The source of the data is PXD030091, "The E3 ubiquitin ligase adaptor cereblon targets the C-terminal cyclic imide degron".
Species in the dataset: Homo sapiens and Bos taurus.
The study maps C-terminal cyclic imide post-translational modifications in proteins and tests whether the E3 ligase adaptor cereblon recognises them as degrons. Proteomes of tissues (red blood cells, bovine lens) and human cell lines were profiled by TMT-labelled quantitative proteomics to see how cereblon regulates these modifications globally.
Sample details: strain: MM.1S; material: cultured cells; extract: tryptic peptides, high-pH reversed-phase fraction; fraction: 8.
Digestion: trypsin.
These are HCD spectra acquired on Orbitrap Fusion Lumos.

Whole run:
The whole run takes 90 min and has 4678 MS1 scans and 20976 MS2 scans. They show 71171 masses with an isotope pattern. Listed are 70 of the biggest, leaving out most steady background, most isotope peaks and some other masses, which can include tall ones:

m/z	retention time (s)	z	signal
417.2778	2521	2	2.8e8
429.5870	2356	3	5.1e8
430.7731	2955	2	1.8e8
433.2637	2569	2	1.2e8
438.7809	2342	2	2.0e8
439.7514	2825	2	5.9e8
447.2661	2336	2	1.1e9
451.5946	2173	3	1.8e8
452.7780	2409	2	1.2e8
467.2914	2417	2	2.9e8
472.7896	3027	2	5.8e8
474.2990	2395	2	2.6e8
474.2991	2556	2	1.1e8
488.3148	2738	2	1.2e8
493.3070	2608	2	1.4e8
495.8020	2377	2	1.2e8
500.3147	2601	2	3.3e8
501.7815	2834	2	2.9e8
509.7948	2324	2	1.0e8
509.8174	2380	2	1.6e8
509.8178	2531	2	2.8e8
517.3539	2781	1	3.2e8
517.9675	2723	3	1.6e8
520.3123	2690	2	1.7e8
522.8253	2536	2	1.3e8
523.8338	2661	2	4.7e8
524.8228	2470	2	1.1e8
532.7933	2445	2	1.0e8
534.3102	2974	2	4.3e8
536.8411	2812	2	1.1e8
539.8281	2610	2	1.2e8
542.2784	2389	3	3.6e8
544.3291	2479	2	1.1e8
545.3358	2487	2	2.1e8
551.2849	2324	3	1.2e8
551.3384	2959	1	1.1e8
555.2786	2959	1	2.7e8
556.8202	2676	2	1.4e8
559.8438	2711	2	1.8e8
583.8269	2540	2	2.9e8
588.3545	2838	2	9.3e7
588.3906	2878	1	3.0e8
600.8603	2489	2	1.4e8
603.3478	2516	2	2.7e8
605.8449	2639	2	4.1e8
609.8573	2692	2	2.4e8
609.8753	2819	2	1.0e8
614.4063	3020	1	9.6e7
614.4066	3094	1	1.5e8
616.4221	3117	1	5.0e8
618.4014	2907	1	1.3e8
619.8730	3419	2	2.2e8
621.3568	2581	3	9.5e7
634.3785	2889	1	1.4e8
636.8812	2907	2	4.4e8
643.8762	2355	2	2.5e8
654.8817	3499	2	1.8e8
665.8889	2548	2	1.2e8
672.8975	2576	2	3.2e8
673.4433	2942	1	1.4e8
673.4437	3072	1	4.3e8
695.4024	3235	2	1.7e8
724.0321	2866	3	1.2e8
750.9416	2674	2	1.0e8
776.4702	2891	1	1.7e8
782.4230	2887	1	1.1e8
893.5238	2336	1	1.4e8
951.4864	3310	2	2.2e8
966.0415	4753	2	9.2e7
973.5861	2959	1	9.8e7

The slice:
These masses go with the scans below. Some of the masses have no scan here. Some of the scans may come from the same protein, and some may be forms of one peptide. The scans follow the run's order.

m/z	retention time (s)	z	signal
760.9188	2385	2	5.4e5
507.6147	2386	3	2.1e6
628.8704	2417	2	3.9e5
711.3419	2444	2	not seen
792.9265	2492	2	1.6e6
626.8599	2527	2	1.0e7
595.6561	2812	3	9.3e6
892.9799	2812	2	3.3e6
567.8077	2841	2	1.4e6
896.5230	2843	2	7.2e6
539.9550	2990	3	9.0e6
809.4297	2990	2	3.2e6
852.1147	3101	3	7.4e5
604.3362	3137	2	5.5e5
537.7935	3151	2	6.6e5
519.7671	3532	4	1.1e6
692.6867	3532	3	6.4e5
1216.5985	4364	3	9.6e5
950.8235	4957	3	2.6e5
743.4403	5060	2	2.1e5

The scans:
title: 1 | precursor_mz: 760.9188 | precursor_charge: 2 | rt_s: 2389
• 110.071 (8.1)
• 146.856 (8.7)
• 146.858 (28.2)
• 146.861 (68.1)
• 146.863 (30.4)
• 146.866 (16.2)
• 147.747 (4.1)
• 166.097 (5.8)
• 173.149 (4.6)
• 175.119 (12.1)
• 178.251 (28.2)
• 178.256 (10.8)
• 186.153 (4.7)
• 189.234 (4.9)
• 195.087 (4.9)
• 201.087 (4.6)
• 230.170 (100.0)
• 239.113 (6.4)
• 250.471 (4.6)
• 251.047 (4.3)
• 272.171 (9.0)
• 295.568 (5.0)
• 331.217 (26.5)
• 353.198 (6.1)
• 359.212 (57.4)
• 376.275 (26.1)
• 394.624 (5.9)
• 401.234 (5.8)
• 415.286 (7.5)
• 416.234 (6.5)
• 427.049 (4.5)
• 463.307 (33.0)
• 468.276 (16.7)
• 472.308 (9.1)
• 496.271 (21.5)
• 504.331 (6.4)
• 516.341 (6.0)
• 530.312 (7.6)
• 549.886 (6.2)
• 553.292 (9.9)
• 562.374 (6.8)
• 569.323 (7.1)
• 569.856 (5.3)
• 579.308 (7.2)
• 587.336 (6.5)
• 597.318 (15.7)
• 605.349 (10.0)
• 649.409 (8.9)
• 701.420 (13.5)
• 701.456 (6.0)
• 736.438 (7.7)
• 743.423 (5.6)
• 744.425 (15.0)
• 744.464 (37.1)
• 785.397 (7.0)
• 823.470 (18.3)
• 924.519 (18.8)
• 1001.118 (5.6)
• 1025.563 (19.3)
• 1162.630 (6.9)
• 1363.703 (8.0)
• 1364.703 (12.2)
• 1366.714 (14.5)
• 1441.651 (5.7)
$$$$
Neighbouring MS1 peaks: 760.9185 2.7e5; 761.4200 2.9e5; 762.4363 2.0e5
First choice: [TMT6plex]-EHTTSSSVSK[TMT6plex]
ID confidence: 0.99
Source protein: Spliceosome-associated protein CWC15 homolog (CWC15, Q9P013)
Assignments: 110.071: H immonium | 230.170: intact tag | 331.217: a_1 | 359.212: b_1 | 376.275: y_1 | 463.307: y_2 | 468.276: a_2 | 496.271: b_2 | 562.374: y_3 | 569.323: a_3 | 579.308: b_3-H2O | 597.318: b_3 | 649.409: y_4 | 736.438: y_5 | 785.397: b_5 | 823.470: y_6 | 924.519: y_7 | 1025.563: y_8 | 1162.630: y_9

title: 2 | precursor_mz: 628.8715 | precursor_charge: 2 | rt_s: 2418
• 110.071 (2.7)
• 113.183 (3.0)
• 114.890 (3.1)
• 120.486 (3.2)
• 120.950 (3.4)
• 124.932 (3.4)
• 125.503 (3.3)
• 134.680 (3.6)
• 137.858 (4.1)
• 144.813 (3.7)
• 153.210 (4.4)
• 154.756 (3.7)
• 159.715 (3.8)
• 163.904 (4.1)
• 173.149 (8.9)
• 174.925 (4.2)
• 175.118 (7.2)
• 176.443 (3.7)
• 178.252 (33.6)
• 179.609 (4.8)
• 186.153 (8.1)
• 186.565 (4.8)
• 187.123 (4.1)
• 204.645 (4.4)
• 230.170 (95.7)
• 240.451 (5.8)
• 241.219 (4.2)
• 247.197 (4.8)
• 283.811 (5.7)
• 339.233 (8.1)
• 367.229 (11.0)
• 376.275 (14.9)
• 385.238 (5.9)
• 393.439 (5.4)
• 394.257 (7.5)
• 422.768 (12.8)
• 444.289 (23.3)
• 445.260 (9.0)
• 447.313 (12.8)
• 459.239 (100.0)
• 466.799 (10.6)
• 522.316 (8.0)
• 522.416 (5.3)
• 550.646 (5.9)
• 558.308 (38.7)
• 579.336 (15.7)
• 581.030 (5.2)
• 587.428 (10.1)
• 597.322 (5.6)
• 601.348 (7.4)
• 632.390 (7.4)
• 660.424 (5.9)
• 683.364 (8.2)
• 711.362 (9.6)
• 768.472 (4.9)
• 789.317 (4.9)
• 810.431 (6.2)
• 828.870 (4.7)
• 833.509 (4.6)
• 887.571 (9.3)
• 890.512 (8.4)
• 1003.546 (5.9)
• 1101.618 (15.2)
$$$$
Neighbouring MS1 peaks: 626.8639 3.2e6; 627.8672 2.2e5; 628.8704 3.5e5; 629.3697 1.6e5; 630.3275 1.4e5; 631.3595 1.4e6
First choice: [TMT6plex]-HTENVAK[TMT6plex]
ID confidence: 0.90
Source protein: Transcriptional repressor CTCF (CTCF, P49711)
Assignments: 110.071: H immonium | 230.170: intact tag | 339.233: a_1 | 367.229: b_1 | 376.275: y_1 | 447.313: y_2 | 597.322: b_3 | 660.424: y_4 | 683.364: a_4 | 711.362: b_4 | 810.431: b_5 | 890.512: y_6

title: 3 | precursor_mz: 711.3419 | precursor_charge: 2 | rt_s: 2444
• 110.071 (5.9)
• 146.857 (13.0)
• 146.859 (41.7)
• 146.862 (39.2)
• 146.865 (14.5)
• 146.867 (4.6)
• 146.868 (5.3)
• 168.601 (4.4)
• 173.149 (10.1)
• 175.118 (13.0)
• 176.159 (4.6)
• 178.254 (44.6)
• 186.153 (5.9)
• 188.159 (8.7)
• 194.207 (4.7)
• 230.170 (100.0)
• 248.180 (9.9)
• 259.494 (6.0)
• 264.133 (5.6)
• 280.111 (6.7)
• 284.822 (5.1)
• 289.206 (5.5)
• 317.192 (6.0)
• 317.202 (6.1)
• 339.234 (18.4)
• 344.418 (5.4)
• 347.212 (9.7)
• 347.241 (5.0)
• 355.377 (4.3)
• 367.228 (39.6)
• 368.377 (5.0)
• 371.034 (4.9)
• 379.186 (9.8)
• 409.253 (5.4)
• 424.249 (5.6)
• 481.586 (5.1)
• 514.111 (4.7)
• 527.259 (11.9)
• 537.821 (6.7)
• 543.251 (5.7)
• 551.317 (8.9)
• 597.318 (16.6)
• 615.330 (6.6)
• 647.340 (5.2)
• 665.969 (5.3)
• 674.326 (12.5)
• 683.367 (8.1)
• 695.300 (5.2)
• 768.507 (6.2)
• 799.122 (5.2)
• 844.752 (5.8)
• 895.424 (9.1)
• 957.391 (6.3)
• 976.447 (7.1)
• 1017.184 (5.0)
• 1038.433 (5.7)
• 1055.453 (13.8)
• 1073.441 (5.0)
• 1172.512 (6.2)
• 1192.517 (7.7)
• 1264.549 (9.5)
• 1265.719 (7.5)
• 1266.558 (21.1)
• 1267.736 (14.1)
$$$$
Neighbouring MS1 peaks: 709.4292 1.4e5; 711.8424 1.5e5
First choice: [TMT6plex]-HC[Carbamidomethyl]FTSNEAAR
ID confidence: 0.99
Source protein: tRNA (guanine(6)-N(2))-methyltransferase THUMP3 (THUMPD3, Q9BV44)
Assignments: 110.071: H immonium | 175.118: y_1 | 230.170: intact tag | 317.192: y_3 | 339.234: a_1 | 367.228: b_1 | 527.259: b_2 | 543.251: y_5-NH3 | 674.326: b_3 | 895.424: y_8 | 976.447: b_6 | 1038.433: y_9-NH3 | 1055.453: y_9

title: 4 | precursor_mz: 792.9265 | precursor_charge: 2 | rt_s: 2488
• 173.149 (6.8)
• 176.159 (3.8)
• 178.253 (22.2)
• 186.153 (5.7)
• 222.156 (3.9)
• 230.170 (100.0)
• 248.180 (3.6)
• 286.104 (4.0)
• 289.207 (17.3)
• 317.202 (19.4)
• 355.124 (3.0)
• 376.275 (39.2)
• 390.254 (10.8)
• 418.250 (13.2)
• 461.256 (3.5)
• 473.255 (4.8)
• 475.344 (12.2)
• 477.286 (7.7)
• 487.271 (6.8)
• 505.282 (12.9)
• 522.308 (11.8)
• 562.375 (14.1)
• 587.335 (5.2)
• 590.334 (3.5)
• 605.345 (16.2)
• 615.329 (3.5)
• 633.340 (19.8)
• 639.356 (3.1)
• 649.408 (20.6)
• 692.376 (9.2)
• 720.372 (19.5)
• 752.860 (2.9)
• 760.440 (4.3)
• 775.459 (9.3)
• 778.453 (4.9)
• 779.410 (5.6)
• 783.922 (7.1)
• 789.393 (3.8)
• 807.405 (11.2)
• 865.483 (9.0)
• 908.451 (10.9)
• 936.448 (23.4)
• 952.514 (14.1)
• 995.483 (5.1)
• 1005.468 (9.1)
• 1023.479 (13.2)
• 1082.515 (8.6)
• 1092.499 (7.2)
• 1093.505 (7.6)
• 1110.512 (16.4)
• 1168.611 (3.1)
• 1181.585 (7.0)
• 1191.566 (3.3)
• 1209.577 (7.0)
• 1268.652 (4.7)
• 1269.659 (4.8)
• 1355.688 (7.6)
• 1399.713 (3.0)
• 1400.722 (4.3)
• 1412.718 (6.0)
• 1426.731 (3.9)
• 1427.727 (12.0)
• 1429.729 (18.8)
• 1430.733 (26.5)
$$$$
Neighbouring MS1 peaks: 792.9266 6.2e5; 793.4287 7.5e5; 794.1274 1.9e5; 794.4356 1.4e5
First choice: [TMT6plex]-STSQSSESSVK[TMT6plex]
ID confidence: 0.99
Source protein: CDKN2A-interacting protein (CDKN2AIP, Q9NXV6)
Assignments: 230.170: intact tag | 289.207: a_1 | 317.202: b_1 | 376.275: y_1 | 390.254: a_2 | 418.250: b_2 | 475.344: y_2 | 477.286: a_3 | 487.271: b_3-H2O | 505.282: b_3 | 562.375: y_3 | 605.345: a_4 | 615.329: b_4-H2O | 633.340: b_4 | 649.408: y_4 | 692.376: a_5 | 720.372: b_5 | 760.440: y_5-H2O | 778.453: y_5 | 779.410: a_6 | 783.922: parent-H2O++ | 789.393: b_6-H2O | 807.405: b_6 | 865.483: y_6 | 908.451: a_7 | 936.448: b_7 | 952.514: y_7 | 995.483: a_8 | 1005.468: b_8-H2O | 1023.479: b_8 | 1082.515: a_9 | 1092.499: b_9-H2O | 1093.505: b_9-H2O iso1 | 1110.512: b_9 | 1181.585: a_10 | 1191.566: b_10-H2O | 1209.577: b_10 | 1268.652: y_10 | 1269.659: y_10 iso1

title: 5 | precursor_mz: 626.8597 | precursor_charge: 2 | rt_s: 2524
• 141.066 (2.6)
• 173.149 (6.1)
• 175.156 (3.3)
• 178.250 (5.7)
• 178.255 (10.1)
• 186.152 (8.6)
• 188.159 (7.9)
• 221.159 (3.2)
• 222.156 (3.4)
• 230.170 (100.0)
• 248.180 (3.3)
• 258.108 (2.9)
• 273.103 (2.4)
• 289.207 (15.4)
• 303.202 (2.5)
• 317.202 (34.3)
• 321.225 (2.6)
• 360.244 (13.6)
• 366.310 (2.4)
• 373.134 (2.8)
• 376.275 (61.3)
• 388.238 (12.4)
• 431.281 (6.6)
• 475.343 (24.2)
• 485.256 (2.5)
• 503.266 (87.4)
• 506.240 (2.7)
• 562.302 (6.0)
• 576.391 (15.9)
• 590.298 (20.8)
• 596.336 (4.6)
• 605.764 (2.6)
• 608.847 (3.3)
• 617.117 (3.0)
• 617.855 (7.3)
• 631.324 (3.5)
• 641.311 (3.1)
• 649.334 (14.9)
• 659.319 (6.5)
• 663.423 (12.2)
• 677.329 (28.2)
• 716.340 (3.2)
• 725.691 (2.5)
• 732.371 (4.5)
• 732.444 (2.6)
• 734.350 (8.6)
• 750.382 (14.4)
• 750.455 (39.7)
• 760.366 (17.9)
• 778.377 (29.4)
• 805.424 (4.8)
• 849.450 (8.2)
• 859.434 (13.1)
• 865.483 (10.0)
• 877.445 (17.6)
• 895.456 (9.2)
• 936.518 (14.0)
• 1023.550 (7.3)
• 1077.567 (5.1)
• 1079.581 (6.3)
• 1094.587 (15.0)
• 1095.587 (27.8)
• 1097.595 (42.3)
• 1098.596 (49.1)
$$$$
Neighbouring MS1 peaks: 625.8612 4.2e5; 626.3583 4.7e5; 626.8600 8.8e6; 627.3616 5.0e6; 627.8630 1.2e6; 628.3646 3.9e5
First choice: [TMT6plex]-SADSSTVK[TMT6plex]
ID confidence: 0.99
Source protein: Pro-interleukin-16 (IL16, Q14005)
Assignments: 230.170: intact tag | 289.207: a_1 | 317.202: b_1 | 360.244: a_2 | 376.275: y_1 | 388.238: b_2 | 475.343: y_2 | 485.256: b_3-H2O | 503.266: b_3 | 562.302: a_4 | 576.391: y_3 | 590.298: b_4 | 617.855: parent-H2O++ | 649.334: a_5 | 659.319: b_5-H2O | 663.423: y_4 | 677.329: b_5 | 732.444: y_5-H2O | 750.382: a_6 | 750.455: y_5 | 760.366: b_6-H2O | 778.377: b_6 | 849.450: a_7 | 859.434: b_7-H2O | 865.483: y_6 | 877.445: b_7 | 936.518: y_7

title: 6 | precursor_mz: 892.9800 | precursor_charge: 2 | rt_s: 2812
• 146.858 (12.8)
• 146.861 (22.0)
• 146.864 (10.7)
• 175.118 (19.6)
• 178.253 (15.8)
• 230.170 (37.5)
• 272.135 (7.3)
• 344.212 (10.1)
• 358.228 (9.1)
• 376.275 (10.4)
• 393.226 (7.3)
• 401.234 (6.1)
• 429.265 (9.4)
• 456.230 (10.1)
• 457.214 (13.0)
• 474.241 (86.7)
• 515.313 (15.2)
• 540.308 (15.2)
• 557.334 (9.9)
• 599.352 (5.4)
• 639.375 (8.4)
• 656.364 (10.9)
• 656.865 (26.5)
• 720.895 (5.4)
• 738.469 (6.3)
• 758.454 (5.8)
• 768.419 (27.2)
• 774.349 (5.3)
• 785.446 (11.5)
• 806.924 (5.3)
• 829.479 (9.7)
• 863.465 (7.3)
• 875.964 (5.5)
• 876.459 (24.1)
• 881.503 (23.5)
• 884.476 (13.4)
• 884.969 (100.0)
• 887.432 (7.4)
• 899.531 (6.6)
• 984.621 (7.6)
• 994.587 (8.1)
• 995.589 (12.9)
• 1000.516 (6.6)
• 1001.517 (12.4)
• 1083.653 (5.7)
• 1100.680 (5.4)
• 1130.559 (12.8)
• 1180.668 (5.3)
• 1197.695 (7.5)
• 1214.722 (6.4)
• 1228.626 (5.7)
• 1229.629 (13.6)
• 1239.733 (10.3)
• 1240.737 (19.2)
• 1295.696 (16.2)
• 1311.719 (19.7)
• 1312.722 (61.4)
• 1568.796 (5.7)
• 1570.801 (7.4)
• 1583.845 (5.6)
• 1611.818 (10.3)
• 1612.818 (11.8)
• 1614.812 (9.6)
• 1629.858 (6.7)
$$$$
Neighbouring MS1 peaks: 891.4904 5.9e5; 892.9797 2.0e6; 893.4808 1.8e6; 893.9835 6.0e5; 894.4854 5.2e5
First choice: [TMT6plex]-NGRVEIIANDQGNR
ID confidence: 0.99
Source protein: Endoplasmic reticulum chaperone BiP (HSPA5, P11021)
Assignments: 175.118: y_1 | 230.170: intact tag | 272.135: y_2-NH3 | 344.212: b_1 | 401.234: b_2 | 456.230: y_4-H2O | 457.214: y_4-NH3 | 474.241: y_4 | 540.308: b_3-NH3 | 557.334: b_3 | 639.375: b_4-NH3 | 656.364: b_10++ | 768.419: b_5-NH3 | 774.349: y_7 | 785.446: b_5 | 881.503: b_6-NH3 | 887.432: y_8 | 994.587: b_7-NH3 | 1000.516: y_9 | 1228.626: y_11 | 1311.719: b_10

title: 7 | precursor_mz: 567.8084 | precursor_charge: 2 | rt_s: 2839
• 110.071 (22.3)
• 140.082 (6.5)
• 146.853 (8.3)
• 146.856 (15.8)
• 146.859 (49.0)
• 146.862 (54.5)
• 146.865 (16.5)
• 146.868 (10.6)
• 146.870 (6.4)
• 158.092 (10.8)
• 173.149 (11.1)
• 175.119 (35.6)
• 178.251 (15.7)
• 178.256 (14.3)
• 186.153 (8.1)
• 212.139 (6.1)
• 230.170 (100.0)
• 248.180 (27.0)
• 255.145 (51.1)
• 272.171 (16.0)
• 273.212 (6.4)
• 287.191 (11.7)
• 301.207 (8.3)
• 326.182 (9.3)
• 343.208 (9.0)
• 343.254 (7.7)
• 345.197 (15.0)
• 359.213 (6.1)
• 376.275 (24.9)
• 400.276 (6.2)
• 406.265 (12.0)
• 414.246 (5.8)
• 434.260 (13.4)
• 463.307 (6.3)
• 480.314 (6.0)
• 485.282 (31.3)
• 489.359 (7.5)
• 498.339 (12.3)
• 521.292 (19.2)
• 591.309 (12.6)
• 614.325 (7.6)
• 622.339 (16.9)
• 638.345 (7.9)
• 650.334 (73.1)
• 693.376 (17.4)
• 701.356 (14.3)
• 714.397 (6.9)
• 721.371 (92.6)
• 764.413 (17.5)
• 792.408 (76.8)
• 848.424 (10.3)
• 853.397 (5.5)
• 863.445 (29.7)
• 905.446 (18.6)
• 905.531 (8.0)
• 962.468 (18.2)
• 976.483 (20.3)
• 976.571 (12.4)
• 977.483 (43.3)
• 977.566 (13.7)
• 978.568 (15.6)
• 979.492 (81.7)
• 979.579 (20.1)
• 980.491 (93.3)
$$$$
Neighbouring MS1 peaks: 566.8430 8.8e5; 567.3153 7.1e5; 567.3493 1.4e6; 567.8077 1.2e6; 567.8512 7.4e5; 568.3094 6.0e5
First choice: [TMT6plex]-GFSEAAAPR
ID confidence: 0.99
Source protein: Condensin-2 complex subunit G2 (NCAPG2, Q86XI2)
Assignments: 158.092: y_1-NH3 | 175.119: y_1 | 230.170: intact tag | 255.145: y_2-NH3 | 272.171: y_2 | 287.191: b_1 | 326.182: y_3-NH3 | 343.208: y_3 | 406.265: a_2 | 414.246: y_4 | 434.260: b_2 | 485.282: y_5 | 521.292: b_3 | 614.325: y_6 | 622.339: a_4 | 650.334: b_4 | 693.376: a_5 | 701.356: y_7 | 721.371: b_5 | 764.413: a_6 | 792.408: b_6 | 848.424: y_8 | 863.445: b_7

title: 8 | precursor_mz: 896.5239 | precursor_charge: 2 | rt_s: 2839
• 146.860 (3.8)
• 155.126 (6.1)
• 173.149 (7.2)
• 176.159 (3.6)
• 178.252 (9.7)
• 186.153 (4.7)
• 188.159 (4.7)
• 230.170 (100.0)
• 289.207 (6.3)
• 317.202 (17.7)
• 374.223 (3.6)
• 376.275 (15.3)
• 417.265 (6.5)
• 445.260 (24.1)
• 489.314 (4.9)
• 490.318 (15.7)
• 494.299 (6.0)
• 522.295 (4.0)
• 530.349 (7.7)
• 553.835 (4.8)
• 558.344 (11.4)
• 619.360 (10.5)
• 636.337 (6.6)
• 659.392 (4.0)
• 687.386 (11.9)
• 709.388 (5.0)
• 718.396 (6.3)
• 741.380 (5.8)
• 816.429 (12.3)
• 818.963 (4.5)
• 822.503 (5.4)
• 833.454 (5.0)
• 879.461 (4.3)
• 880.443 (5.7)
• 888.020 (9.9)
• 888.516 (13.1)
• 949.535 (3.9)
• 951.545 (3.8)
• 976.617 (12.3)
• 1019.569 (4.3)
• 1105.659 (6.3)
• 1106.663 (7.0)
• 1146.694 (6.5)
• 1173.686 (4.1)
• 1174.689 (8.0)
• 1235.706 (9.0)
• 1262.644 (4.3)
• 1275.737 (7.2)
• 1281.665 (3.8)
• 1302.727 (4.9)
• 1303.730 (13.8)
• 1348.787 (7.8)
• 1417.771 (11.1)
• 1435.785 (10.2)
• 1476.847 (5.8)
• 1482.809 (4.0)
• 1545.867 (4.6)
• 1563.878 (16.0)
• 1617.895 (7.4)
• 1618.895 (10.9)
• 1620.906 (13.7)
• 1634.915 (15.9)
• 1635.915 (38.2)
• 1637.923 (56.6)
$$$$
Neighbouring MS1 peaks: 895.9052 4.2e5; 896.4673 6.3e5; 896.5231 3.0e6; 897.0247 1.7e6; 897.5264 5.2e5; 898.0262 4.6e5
First choice: no confident match

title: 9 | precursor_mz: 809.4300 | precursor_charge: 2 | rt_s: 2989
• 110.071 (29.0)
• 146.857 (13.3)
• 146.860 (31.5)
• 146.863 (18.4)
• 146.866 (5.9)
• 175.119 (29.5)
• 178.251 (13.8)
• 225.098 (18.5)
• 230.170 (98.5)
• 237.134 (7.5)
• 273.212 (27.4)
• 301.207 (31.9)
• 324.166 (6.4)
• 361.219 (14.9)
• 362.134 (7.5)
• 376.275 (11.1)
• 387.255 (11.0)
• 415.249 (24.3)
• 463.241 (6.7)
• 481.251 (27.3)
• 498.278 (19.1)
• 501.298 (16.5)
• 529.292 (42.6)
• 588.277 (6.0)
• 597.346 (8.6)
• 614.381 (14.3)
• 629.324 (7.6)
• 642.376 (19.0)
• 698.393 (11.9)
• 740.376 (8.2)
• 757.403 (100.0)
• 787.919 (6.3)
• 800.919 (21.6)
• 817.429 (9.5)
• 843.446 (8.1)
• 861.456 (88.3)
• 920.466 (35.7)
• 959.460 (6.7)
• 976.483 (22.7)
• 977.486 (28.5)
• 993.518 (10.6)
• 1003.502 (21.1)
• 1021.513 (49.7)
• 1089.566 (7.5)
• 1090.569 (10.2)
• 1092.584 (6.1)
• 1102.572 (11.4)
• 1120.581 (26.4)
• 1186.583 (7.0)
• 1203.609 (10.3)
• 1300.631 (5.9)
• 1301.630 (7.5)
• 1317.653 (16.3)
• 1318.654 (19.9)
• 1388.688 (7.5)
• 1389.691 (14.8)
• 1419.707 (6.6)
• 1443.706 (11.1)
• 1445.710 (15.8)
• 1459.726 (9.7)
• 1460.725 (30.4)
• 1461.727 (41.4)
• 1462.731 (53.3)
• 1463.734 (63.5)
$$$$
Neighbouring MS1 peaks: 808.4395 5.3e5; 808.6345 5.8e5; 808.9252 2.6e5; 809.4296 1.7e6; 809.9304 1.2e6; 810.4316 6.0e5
First choice: [TMT6plex]-ANNIDYTVHSVR
ID confidence: 0.99
Source protein: Tripeptidyl-peptidase 2 (TPP2, P29144)
Assignments: 110.071: H immonium | 175.119: y_1 | 225.098: internal-HS | 230.170: intact tag | 237.134: internal-VH | 273.212: a_1 | 301.207: b_1 | 324.166: internal-VHS | 361.219: y_3 | 387.255: a_2 | 415.249: b_2 | 481.251: y_4-NH3 | 498.278: y_4 | 501.298: a_3 | 529.292: b_3 | 597.346: y_5 | 614.381: a_4 | 629.324: b_9++ | 642.376: b_4 | 698.393: y_6 | 740.376: b_5-NH3 | 757.403: b_5 | 800.919: parent-NH3++ | 843.446: y_7-H2O | 861.456: y_7 | 920.466: b_6 | 959.460: y_8-NH3 | 976.483: y_8 | 993.518: a_7 | 1003.502: b_7-H2O | 1021.513: b_7 | 1089.566: y_9 | 1090.569: y_9 iso1 | 1092.584: a_8 | 1102.572: b_8-H2O | 1120.581: b_8 | 1186.583: y_10-NH3 | 1203.609: y_10 | 1300.631: y_11-NH3 | 1301.630: y_11-NH3 iso1 | 1317.653: y_11 | 1318.654: y_11 iso1

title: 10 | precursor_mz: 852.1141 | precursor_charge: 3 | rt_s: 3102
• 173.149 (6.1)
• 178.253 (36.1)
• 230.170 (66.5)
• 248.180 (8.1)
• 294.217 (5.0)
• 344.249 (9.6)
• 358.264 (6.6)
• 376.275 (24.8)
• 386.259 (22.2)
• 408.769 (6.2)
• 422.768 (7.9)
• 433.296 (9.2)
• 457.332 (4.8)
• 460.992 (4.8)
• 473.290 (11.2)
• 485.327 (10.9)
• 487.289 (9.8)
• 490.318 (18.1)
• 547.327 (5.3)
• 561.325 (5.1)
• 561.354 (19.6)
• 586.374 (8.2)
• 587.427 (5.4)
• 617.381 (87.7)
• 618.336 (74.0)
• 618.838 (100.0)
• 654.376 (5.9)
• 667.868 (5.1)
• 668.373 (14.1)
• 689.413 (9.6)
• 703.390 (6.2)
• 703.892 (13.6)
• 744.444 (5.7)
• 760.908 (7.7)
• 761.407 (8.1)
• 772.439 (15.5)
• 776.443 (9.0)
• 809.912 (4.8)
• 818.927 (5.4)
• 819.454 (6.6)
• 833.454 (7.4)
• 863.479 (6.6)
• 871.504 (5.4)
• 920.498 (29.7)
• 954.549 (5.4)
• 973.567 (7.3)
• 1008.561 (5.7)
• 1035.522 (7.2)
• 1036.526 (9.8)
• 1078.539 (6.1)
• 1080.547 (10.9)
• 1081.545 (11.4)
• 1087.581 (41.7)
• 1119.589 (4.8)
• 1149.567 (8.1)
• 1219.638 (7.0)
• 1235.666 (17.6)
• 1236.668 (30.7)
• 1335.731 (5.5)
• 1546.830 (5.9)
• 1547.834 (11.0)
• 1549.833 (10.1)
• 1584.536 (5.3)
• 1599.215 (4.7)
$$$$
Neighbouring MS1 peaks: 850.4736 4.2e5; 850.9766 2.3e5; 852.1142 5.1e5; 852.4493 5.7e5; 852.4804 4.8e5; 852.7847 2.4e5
First choice: [TMT6plex]-K[TMT6plex]QEEFDVANN[Deamidated]GSSQANK[TMT6plex]
ID confidence: 0.90
Other contenders: [TMT6plex]-K[TMT6plex]QEEFDVAN[Deamidated]NGSSQANK[TMT6plex] 0.10
These differ only in where the modification sits.
Source protein: Tripeptidyl-peptidase 2 (TPP2, P29144)
Assignments for the leading candidate: 230.170: intact tag | 294.217: b_1++ | 358.264: y_1-H2O | 376.275: y_1 | 422.768: b_3++ | 473.290: y_2-NH3 | 487.289: b_4++ | 490.318: y_2 | 561.354: y_3 | 587.427: b_1 | 618.336: b_6++ | 618.838: b_6++ iso1 | 667.868: b_7++ | 689.413: y_4 | 703.390: b_8++ | 776.443: y_5 | 863.479: y_6 | 920.498: y_7 | 973.567: b_4 | 1035.522: y_8 | 1149.567: y_9 | 1235.666: b_6

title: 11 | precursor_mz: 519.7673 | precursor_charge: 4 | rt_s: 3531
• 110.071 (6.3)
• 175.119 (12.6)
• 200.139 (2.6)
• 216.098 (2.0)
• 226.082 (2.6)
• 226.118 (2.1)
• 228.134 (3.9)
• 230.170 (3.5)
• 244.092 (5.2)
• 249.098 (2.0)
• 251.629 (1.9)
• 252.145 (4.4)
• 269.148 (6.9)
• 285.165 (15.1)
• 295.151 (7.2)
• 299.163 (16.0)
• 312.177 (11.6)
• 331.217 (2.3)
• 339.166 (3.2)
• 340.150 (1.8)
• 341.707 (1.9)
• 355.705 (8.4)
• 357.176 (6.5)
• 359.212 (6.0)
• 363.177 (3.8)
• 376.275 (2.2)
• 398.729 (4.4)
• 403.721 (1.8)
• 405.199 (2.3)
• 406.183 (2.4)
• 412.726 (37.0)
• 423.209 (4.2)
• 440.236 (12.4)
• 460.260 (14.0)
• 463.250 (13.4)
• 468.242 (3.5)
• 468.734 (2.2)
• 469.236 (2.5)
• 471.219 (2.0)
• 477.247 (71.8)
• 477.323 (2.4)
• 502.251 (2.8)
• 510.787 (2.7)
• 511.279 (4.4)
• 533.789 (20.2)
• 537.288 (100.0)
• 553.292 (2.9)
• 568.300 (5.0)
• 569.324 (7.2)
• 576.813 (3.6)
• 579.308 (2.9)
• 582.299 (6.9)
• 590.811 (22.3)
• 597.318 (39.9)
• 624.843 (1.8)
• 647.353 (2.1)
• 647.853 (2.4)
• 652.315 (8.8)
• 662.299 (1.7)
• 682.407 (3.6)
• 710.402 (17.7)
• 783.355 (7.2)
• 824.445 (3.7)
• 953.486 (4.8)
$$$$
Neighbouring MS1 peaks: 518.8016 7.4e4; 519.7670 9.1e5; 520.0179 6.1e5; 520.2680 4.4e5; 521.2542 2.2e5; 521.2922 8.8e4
First choice: [TMT6plex]-ETHLNELNIMDPQHR
ID confidence: 0.99
Source protein: SAM and SH3 domain-containing protein 3 (SASH3, O75995)
Assignments: 110.071: H immonium | 175.119: y_1 | 200.139: internal-LN-CO | 216.098: internal-NE-CO | 226.082: internal-NE-H2O | 226.118: internal-PQ | 228.134: internal-LN | 230.170: intact tag | 244.092: internal-NE | 269.148: y_4++ | 295.151: y_2-NH3 | 299.163: b_3++ | 312.177: y_2 | 331.217: a_1 | 339.166: internal-LNE-H2O | 355.705: b_4++ | 357.176: internal-LNE | 359.212: b_1 | 363.177: internal-PQH | 403.721: b_5-H2O++ | 412.726: b_5++ | 423.209: y_3-NH3 | 440.236: y_3 | 460.260: b_2 | 468.242: b_6-H2O++ | 468.734: b_6-NH3++ | 469.236: b_6-NH3++ iso1 | 471.219: internal-NELN | 477.247: b_6++ | 533.789: b_7++ | 537.288: y_4 | 569.324: a_3 | 579.308: b_3-H2O | 582.299: b_8-NH3++ | 590.811: b_8++ | 597.318: b_3 | 647.353: b_9++ | 647.853: b_9++ iso1 | 652.315: y_5 | 682.407: a_4 | 710.402: b_4 | 783.355: y_6 | 824.445: b_5 | 953.486: b_6

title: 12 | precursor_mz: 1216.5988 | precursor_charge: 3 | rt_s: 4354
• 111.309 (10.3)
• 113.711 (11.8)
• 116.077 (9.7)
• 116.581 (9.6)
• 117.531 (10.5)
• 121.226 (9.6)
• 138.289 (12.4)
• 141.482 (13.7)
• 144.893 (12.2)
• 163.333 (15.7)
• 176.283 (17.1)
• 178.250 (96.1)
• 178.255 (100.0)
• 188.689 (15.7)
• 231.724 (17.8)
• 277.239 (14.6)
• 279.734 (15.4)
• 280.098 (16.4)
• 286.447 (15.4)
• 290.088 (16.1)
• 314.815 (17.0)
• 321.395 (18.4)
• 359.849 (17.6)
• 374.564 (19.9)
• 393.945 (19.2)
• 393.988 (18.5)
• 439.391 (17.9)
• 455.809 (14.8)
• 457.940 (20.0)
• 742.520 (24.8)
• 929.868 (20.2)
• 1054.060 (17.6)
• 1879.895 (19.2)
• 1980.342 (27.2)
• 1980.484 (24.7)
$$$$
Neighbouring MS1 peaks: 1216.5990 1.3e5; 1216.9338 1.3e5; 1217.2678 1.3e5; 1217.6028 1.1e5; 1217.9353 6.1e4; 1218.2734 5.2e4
First choice: no confident match

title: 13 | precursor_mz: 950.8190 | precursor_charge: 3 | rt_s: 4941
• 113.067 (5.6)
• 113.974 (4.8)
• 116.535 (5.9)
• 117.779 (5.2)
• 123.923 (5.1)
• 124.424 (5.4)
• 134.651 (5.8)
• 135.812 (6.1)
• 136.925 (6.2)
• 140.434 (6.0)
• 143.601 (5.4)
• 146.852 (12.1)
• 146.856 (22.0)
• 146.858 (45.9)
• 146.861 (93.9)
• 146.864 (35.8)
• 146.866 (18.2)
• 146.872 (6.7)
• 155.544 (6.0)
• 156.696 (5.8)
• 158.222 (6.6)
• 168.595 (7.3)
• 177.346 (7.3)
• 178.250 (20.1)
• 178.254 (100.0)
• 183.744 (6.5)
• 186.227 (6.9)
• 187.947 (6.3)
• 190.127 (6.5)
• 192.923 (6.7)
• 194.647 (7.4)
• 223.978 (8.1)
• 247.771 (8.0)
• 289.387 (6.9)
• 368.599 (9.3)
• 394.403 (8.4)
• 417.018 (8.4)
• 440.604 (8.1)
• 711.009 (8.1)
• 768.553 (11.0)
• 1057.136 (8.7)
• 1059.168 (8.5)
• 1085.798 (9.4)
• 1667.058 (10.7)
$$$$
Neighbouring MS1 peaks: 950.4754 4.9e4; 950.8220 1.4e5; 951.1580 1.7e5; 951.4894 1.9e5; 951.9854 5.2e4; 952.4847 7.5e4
First choice: none found

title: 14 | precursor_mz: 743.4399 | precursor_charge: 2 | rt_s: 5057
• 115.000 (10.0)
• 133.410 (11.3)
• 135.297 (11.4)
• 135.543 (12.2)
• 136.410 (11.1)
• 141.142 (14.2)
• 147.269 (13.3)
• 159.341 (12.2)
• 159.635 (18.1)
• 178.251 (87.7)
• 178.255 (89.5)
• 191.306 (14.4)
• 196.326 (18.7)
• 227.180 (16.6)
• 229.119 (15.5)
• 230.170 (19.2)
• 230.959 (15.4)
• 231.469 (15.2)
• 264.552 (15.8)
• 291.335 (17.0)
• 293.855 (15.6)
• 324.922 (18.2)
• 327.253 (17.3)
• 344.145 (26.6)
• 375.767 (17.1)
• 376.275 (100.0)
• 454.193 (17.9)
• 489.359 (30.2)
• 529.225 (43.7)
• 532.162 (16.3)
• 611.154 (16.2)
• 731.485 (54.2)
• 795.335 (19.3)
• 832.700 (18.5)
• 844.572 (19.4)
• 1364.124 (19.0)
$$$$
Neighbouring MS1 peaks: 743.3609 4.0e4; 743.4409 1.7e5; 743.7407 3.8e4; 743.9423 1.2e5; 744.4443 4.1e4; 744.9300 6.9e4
First choice: unknown

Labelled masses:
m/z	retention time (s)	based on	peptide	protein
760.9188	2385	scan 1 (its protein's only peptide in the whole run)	[TMT6plex]-EHTTSSSVSK[TMT6plex]	CWC15 (rests on one peptide)
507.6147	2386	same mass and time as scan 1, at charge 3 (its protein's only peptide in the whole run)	[TMT6plex]-EHTTSSSVSK[TMT6plex]	CWC15 (rests on one peptide)
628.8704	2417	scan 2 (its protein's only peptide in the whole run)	[TMT6plex]-HTENVAK[TMT6plex]	CTCF (rests on one peptide)
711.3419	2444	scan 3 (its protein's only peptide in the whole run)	[TMT6plex]-HC[Carbamidomethyl]FTSNEAAR	THUMPD3 (rests on one peptide)
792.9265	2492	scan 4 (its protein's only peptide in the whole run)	[TMT6plex]-STSQSSESSVK[TMT6plex]	CDKN2AIP (rests on one peptide)
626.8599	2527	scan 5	[TMT6plex]-SADSSTVK[TMT6plex]	IL16
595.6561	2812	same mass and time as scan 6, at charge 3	[TMT6plex]-NGRVEIIANDQGNR	HSPA5
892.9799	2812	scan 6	[TMT6plex]-NGRVEIIANDQGNR	HSPA5
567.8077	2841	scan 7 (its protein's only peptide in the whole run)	[TMT6plex]-GFSEAAAPR	NCAPG2 (rests on one peptide)
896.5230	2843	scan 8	not assigned	-
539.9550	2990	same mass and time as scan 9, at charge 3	[TMT6plex]-ANNIDYTVHSVR	TPP2
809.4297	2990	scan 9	[TMT6plex]-ANNIDYTVHSVR	TPP2
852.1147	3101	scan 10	[TMT6plex]-K[TMT6plex]QEEFDVANN[Deamidated]GSSQANK[TMT6plex] (site uncertain)	TPP2
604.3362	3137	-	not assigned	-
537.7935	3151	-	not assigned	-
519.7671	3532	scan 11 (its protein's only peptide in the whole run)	[TMT6plex]-ETHLNELNIMDPQHR	SASH3 (rests on one peptide)
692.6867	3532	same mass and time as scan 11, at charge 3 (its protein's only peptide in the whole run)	[TMT6plex]-ETHLNELNIMDPQHR	SASH3 (rests on one peptide)
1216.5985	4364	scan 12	not assigned	-
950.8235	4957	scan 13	not assigned	-
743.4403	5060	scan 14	not assigned	-

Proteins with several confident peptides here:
- Scans 9 and 10: 2 peptides of Tripeptidyl-peptidase 2 (TPP2, P29144). These scans cover residues 152-168 and 468-479 of its 1249 residues.